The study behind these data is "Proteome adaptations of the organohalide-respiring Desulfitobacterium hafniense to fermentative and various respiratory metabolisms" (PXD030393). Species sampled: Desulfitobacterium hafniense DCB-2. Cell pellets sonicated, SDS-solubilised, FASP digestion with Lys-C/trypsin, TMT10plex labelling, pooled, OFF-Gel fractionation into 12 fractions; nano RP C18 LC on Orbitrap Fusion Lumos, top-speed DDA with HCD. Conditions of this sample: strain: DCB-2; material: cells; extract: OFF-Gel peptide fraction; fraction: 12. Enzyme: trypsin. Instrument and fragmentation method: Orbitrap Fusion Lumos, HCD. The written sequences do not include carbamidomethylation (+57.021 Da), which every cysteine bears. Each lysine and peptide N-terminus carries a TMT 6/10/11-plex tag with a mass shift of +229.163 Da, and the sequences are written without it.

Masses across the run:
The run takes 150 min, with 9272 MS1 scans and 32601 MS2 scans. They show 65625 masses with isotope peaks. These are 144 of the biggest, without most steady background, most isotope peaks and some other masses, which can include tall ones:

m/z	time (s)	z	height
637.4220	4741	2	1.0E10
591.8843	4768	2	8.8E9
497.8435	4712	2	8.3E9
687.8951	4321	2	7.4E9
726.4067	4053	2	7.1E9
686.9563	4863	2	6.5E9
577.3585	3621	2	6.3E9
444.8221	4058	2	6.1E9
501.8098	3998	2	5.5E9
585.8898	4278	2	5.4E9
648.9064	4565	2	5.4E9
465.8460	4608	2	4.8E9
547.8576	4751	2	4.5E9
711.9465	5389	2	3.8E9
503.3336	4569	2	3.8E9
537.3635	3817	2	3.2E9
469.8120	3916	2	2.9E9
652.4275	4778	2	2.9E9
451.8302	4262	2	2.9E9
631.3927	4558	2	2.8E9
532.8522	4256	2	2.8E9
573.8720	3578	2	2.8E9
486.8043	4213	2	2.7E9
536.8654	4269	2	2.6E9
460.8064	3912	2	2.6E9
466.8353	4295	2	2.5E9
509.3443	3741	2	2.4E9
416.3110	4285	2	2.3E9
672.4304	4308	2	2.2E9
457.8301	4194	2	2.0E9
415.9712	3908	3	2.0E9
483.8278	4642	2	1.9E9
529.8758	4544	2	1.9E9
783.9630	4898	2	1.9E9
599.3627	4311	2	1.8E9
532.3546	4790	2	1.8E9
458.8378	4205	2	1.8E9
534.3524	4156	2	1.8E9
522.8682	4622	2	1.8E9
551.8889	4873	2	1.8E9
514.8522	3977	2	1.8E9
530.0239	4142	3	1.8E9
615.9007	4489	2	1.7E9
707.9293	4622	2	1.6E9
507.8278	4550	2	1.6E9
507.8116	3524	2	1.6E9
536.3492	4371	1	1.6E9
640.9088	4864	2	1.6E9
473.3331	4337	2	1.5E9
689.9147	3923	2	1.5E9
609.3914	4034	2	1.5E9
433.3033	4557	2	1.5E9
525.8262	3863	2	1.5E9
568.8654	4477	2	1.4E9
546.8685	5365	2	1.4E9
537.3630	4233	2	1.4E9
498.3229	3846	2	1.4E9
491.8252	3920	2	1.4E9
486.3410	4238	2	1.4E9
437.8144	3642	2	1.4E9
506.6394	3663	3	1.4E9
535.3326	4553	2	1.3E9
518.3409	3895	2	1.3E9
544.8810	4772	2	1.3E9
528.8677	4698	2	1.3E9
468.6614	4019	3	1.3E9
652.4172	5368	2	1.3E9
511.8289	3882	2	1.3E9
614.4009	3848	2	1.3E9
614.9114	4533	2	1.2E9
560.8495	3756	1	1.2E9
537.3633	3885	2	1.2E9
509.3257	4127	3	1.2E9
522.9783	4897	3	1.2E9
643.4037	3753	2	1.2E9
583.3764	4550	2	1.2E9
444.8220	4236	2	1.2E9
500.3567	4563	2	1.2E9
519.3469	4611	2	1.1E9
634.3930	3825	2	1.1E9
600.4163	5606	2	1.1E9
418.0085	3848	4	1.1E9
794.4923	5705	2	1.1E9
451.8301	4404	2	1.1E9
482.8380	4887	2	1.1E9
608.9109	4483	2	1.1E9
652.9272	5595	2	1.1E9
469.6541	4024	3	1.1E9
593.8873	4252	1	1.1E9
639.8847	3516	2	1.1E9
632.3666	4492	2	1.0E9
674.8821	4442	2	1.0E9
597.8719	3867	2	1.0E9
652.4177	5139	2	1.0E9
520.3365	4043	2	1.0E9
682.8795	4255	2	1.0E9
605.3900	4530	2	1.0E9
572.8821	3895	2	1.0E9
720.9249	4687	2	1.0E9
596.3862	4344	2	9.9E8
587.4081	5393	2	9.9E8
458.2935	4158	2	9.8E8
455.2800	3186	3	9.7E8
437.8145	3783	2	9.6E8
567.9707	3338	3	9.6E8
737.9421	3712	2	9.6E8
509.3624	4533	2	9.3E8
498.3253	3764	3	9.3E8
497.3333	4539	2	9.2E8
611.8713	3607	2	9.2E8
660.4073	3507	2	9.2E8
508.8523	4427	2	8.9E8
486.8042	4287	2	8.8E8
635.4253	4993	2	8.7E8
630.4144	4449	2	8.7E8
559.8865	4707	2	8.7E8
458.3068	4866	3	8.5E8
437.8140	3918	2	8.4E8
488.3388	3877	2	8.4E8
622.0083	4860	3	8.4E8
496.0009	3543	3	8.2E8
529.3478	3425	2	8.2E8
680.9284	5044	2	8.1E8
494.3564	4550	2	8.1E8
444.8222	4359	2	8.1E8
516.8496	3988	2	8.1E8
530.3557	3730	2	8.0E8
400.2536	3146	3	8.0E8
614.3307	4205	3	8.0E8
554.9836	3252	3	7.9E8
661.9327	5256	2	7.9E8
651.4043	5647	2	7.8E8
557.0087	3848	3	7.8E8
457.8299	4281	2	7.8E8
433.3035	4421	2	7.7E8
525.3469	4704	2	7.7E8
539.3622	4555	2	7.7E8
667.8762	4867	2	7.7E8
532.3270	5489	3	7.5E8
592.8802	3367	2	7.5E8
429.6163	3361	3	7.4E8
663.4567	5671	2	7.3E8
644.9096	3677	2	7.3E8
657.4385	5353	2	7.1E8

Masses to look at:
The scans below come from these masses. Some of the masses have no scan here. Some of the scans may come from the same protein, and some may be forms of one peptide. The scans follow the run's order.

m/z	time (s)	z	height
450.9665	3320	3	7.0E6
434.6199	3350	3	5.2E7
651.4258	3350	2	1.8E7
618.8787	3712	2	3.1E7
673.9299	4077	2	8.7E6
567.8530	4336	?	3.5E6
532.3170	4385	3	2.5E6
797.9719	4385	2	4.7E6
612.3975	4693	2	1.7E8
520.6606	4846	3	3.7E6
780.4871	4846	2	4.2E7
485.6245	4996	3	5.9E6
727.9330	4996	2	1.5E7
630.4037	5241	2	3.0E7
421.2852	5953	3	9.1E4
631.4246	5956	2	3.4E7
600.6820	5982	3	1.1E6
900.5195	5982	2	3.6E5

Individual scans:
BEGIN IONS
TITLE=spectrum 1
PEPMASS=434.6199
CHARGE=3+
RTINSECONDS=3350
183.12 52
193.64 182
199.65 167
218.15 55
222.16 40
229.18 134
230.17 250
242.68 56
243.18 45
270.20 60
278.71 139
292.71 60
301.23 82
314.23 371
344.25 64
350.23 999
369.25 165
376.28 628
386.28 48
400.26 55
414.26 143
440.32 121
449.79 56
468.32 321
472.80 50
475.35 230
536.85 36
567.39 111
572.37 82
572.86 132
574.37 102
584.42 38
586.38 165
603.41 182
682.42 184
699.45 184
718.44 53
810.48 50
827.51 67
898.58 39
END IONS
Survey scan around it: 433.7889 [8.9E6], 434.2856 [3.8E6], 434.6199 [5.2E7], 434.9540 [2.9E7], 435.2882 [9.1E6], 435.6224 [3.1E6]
Candidate: RVVDQVK
Confidence in the match: 99%
Labelled peaks: 193.64 (b1²⁺); 230.17 (intact tag); 243.18 (b2²⁺); 292.71 (b3²⁺); 350.23 (b4²⁺); 376.28 (y1); 386.28 (b1); 414.26 (b5²⁺); 468.32 (b2-NH3); 475.35 (y2); 567.39 (b3-NH3); 584.42 (b3); 586.38 (y3-NH3); 603.41 (y3); 682.42 (b4-NH3); 699.45 (b4); 718.44 (y4); 810.48 (b5-NH3); 827.51 (b5)

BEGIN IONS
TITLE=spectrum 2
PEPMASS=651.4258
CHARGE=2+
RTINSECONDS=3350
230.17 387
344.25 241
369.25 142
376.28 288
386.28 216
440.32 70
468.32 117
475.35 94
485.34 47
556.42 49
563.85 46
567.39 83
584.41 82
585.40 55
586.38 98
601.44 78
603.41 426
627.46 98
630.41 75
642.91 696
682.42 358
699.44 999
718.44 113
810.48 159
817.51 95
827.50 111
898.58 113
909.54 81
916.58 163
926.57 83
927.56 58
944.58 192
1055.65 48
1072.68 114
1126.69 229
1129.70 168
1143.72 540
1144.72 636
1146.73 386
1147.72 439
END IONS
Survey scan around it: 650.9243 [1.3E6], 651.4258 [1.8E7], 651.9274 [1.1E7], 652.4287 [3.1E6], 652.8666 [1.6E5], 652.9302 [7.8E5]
The same neutral mass as scan 1, in a different charge state and at about the same time. Shared peaks include that scan's b1, b3, b4, b5, y1, y2, y3 and y4.
Candidate: RVVDQVK
Confidence in the match: 99%
Labelled peaks: 230.17 (intact tag); 376.28 (y1); 386.28 (b1); 468.32 (b2-NH3); 475.35 (y2); 485.34 (b2); 556.42 (a3); 567.39 (b3-NH3); 584.41 (b3); 585.40 (y3-H2O); 586.38 (y3-NH3); 603.41 (y3); 642.91 (parent-NH3²⁺); 682.42 (b4-NH3); 699.44 (b4); 718.44 (y4); 810.48 (b5-NH3); 817.51 (y5); 827.50 (b5); 898.58 (a6); 909.54 (b6-NH3); 916.58 (y6); 926.57 (b6)

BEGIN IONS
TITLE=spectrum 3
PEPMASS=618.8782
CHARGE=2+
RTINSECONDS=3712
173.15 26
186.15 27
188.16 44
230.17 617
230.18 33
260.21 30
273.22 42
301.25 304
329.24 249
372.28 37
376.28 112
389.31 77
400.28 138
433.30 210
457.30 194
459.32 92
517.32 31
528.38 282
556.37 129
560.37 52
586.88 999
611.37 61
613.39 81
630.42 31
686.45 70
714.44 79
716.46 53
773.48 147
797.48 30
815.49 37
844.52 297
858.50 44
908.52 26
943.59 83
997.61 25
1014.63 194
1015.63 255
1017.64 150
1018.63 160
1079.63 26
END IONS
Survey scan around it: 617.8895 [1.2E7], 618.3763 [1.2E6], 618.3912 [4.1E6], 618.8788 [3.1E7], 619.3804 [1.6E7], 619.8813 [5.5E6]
Candidate: VAGVGTM[+15.9949]K
Confidence in the match: 99%
Labelled peaks: 230.17 (intact tag); 301.25 (a1); 329.24 (b1); 372.28 (a2); 376.28 (y1); 400.28 (b2); 457.30 (b3); 459.32 (y2-CH4SO); 528.38 (a4); 556.37 (b4); 560.37 (y3-CH4SO); 586.88 (parent-CH4SO²⁺); 613.39 (b5); 686.45 (a6); 714.44 (b6); 716.46 (y5-CH4SO); 773.48 (y6-CH4SO); 797.48 (b7-CH4SO); 844.52 (y7-CH4SO); 908.52 (y7)

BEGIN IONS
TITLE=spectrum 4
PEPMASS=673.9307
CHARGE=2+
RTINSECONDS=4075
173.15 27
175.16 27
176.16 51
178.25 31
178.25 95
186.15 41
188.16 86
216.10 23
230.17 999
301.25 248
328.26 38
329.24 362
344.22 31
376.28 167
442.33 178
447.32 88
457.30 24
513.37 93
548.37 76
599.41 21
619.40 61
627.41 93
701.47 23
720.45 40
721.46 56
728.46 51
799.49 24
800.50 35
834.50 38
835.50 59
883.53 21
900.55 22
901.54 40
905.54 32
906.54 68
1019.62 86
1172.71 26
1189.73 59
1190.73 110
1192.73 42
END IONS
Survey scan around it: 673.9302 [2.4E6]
Candidate: VLANTATAK
Confidence in the match: 99%
Labelled peaks: 216.10 (internal NT); 230.17 (intact tag); 301.25 (a1); 329.24 (b1); 376.28 (y1); 442.33 (b2); 447.32 (y2); 513.37 (b3); 548.37 (y3); 599.41 (a4); 619.40 (y4); 627.41 (b4); 720.45 (y5); 728.46 (b5); 799.49 (b6); 834.50 (y6); 900.55 (b7); 905.54 (y7)

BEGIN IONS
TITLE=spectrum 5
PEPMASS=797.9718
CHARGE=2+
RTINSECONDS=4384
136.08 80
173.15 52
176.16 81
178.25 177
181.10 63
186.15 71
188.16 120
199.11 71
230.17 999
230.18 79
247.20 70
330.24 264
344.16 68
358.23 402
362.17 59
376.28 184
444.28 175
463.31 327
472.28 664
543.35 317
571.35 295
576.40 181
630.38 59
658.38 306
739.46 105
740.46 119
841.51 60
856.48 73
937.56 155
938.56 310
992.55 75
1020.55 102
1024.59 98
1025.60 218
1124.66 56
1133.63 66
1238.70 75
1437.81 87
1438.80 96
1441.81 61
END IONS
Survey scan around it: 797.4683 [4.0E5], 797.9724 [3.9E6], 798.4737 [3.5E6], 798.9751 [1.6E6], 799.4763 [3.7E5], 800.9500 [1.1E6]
Candidate: QNVSPTYLSK
Confidence in the match: 99%
Labelled peaks: 136.08 (immonium Y); 181.10 (internal PT-H2O); 199.11 (internal PT); 230.17 (intact tag); 330.24 (a1); 344.16 (internal PTY-H2O); 358.23 (b1); 362.17 (internal PTY); 376.28 (y1); 444.28 (a2); 463.31 (y2); 472.28 (b2); 543.35 (a3); 571.35 (b3); 576.40 (y3); 630.38 (a4); 658.38 (b4); 739.46 (y4); 856.48 (b6); 937.56 (y6); 1024.59 (y7)

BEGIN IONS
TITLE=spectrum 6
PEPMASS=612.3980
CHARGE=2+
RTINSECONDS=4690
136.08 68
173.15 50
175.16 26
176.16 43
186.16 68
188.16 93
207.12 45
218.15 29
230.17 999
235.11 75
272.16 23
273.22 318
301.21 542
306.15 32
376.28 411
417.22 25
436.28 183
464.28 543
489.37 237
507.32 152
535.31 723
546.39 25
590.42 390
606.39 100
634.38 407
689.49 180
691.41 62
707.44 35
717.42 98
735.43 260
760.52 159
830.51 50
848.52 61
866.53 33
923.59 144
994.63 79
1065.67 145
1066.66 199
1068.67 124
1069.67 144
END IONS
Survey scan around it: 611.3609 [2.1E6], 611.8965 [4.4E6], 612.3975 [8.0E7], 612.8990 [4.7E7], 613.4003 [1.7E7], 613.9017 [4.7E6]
Candidate: AYAVTLK
Confidence in the match: 99%
Labelled peaks: 136.08 (immonium Y); 207.12 (internal YA-CO); 230.17 (intact tag); 235.11 (internal YA); 272.16 (internal AVT); 273.22 (a1); 301.21 (b1); 376.28 (y1); 436.28 (a2); 464.28 (b2); 489.37 (y2); 507.32 (a3); 535.31 (b3); 590.42 (y3); 606.39 (a4); 634.38 (b4); 689.49 (y4); 707.44 (a5); 717.42 (b5-H2O); 735.43 (b5); 760.52 (y5); 830.51 (b6-H2O); 848.52 (b6); 923.59 (y6)

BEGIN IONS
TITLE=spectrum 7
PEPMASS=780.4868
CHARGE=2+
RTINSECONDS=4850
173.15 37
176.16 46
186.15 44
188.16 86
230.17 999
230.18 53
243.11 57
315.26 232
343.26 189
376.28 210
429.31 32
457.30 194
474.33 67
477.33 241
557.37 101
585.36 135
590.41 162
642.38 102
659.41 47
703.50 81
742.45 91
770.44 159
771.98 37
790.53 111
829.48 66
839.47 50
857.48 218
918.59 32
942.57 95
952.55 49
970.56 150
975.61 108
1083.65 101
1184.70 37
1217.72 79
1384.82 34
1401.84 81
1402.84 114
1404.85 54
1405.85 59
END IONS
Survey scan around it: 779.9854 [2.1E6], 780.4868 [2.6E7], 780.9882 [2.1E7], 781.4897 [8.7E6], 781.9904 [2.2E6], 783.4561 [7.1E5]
Candidate: INQGQSLLTK
Confidence in the match: 99%
Labelled peaks: 230.17 (intact tag); 243.11 (internal NQ); 315.26 (a1); 343.26 (b1); 376.28 (y1); 429.31 (a2); 457.30 (b2); 477.33 (y2); 557.37 (a3); 585.36 (b3); 590.41 (y3); 642.38 (b4); 703.50 (y4); 742.45 (a5); 770.44 (b5); 771.98 (parent-NH3²⁺); 790.53 (y5); 829.48 (a6); 839.47 (b6-H2O); 857.48 (b6); 918.59 (y6); 942.57 (a7); 952.55 (b7-H2O); 970.56 (b7); 975.61 (y7); 1083.65 (b8); 1184.70 (b9); 1217.72 (y9)

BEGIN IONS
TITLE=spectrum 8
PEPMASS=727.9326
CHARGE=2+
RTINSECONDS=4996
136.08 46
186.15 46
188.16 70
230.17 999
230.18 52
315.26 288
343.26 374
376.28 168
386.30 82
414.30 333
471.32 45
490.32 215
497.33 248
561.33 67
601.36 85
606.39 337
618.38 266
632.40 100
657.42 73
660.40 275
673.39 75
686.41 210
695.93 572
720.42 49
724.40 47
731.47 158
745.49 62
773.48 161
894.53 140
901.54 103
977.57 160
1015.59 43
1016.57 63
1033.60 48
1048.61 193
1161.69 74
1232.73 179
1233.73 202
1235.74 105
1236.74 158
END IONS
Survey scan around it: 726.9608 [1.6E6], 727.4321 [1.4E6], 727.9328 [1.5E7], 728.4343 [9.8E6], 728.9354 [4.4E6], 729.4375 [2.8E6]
Candidate: LAM[+15.9949]YIQNK
Confidence in the match: 99%
Labelled peaks: 136.08 (immonium Y); 230.17 (intact tag); 315.26 (a1); 343.26 (b1); 376.28 (y1); 386.30 (a2); 414.30 (b2); 490.32 (y2); 497.33 (b3-CH4SO); 561.33 (b3); 601.36 (y3-NH3); 618.38 (y3); 660.40 (b4-CH4SO); 695.93 (parent-CH4SO²⁺); 724.40 (b4); 731.47 (y4); 773.48 (b5-CH4SO); 894.53 (y5); 901.54 (b6-CH4SO); 977.57 (y6-CH4SO); 1015.59 (b7-CH4SO); 1048.61 (y7-CH4SO)

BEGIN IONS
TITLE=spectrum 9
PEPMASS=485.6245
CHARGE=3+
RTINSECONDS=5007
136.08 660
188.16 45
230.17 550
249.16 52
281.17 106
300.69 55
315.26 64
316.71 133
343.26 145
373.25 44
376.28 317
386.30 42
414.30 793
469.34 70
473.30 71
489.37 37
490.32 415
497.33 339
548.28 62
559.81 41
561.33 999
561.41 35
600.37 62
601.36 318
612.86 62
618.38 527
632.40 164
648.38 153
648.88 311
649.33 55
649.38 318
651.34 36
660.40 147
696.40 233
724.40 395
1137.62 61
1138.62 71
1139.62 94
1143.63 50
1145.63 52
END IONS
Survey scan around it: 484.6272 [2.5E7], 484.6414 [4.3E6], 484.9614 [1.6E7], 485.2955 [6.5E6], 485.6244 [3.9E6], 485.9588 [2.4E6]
The same neutral mass as scan 8, in a different charge state and at about the same time. Shared peaks include scan 8's b1, b2, b3, b4, y1, y2 and y3.
Candidate: LAM[+15.9949]YIQNK
Confidence in the match: 99%
Labelled peaks: 136.08 (immonium Y); 230.17 (intact tag); 315.26 (a1); 343.26 (b1); 376.28 (y1); 386.30 (a2); 414.30 (b2); 473.30 (y2-NH3); 490.32 (y2); 497.33 (b3-CH4SO); 561.33 (b3); 600.37 (y3-H2O); 601.36 (y3-NH3); 618.38 (y3); 660.40 (b4-CH4SO); 696.40 (a4); 724.40 (b4)

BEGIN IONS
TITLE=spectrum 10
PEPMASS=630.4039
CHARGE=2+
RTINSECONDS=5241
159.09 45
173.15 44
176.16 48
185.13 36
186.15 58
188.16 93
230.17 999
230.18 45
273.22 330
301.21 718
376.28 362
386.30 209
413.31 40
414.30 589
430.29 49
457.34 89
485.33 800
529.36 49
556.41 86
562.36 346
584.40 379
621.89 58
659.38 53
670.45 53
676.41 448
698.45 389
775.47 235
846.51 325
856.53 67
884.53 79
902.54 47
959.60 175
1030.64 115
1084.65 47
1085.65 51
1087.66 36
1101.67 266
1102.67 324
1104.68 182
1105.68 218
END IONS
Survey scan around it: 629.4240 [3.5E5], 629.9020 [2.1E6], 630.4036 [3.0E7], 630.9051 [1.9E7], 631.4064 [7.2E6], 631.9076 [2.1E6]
Candidate: AIAVNWK
Confidence in the match: 99%
Labelled peaks: 159.09 (immonium W); 185.13 (internal IA); 230.17 (intact tag); 273.22 (a1); 301.21 (b1); 376.28 (y1); 386.30 (a2); 414.30 (b2); 457.34 (a3); 485.33 (b3); 556.41 (a4); 562.36 (y2); 584.40 (b4); 621.89 (parent-NH3²⁺); 659.38 (y3-NH3); 670.45 (a5); 676.41 (y3); 698.45 (b5); 775.47 (y4); 846.51 (y5); 856.53 (a6); 884.53 (b6); 959.60 (y6)

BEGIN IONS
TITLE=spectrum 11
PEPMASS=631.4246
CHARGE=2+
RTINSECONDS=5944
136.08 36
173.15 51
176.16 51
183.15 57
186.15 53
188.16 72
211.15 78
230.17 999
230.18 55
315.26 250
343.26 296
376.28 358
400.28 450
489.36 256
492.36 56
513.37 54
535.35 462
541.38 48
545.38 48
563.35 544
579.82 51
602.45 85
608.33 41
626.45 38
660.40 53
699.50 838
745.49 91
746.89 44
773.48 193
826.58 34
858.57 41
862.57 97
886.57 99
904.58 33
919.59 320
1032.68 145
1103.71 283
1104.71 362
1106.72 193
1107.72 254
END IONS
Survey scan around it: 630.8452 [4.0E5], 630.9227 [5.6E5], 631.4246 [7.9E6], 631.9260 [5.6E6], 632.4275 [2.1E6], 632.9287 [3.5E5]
Candidate: LGYPLLK
Confidence in the match: 99%
Labelled peaks: 136.08 (immonium Y); 183.15 (internal PL-CO); 211.15 (internal PL); 230.17 (intact tag); 315.26 (a1); 343.26 (b1); 376.28 (y1); 400.28 (b2); 489.36 (y2); 535.35 (a3); 563.35 (b3); 602.45 (y3); 660.40 (b4); 699.50 (y4); 745.49 (a5); 773.48 (b5); 858.57 (a6); 862.57 (y5); 886.57 (b6); 919.59 (y6)

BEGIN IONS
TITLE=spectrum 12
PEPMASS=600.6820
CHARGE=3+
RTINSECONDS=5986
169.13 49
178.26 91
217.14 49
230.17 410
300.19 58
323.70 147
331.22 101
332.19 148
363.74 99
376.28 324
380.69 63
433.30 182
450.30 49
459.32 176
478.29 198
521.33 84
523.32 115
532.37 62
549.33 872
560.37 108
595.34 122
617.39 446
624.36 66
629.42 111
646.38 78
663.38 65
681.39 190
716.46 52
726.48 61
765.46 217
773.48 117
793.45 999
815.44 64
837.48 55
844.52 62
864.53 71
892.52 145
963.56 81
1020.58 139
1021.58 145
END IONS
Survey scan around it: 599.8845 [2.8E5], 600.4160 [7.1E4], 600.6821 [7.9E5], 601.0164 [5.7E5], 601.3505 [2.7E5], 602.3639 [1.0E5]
Compared with scan 3, the neutral mass is about 563.28 Da heavier. The peaks in common include that scan's y1. Shifted by that mass: that scan's b1 to 892.52 (b6 here), b2 to 963.56 (b7 here), b3 to 1020.58 (b8 here).
Candidate: TFAPFVAGVGTM[+15.9949]K
Confidence in the match: 99%
Labelled peaks: 230.17 (intact tag); 331.22 (b1); 332.19 (y4-H2O²⁺); 376.28 (y1); 450.30 (a2); 459.32 (y2-CH4SO); 478.29 (b2); 521.33 (a3); 523.32 (y2); 549.33 (b3); 560.37 (y3-CH4SO); 617.39 (y4-CH4SO); 624.36 (y3); 646.38 (b4); 663.38 (y4-H2O); 681.39 (y4); 716.46 (y5-CH4SO); 765.46 (a5); 773.48 (y6-CH4SO); 793.45 (b5); 837.48 (y6); 844.52 (y7-CH4SO); 864.53 (a6); 892.52 (b6); 963.56 (b7); 1020.58 (b8); 1021.58 (b8 isotope)

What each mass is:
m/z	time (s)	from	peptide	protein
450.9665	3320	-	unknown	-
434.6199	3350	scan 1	RVVDQVK	4Fe-4S ferredoxin iron-sulfur binding domain protein (B8FTM0)
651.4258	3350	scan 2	RVVDQVK	4Fe-4S ferredoxin iron-sulfur binding domain protein (B8FTM0)
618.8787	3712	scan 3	VAGVGTM[+15.9949]K	SNARE associated Golgi protein (B8G0Z4)
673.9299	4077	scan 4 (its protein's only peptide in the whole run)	VLANTATAK	Quaternary amine transport ATP-binding protein (B8FXA9) (rests on one peptide)
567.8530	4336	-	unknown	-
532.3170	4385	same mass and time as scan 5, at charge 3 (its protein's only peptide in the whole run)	QNVSPTYLSK	Transcriptional regulator, BadM/Rrf2 family (B8FWZ5) (rests on one peptide)
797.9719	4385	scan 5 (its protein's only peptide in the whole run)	QNVSPTYLSK	Transcriptional regulator, BadM/Rrf2 family (B8FWZ5) (rests on one peptide)
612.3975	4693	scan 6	AYAVTLK	Peptidase M29 aminopeptidase II (B8FYK2)
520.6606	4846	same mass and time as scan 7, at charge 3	INQGQSLLTK	4Fe-4S ferredoxin iron-sulfur binding domain protein (B8FTM0)
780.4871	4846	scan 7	INQGQSLLTK	4Fe-4S ferredoxin iron-sulfur binding domain protein (B8FTM0)
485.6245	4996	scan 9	LAM[+15.9949]YIQNK	glyQ
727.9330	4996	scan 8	LAM[+15.9949]YIQNK	glyQ
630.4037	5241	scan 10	AIAVNWK	4Fe-4S ferredoxin iron-sulfur binding domain protein (B8FTM0)
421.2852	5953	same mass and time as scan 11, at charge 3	LGYPLLK	glyQ
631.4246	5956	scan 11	LGYPLLK	glyQ
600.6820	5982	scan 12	TFAPFVAGVGTM[+15.9949]K	SNARE associated Golgi protein (B8G0Z4)
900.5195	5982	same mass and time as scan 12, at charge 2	TFAPFVAGVGTM[+15.9949]K	SNARE associated Golgi protein (B8G0Z4)

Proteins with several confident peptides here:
- Scans 1, 2, 7 and 10: 3 peptides of 4Fe-4S ferredoxin iron-sulfur binding domain protein (Dhaf_4103, B8FTM0). These scans cover residues 12-21, 63-69 and 237-243 of its 367 residues.
- Scans 3 and 12: 2 peptides of SNARE associated Golgi protein (Dhaf_1150, B8G0Z4). These scans cover residues 137-149 of its 224 residues.
- Scans 8, 9 and 11: 2 peptides of Glycine--tRNA ligase alpha subunit (glyQ, B8FUJ1). These scans cover residues 164-171 and 282-288 of its 296 residues.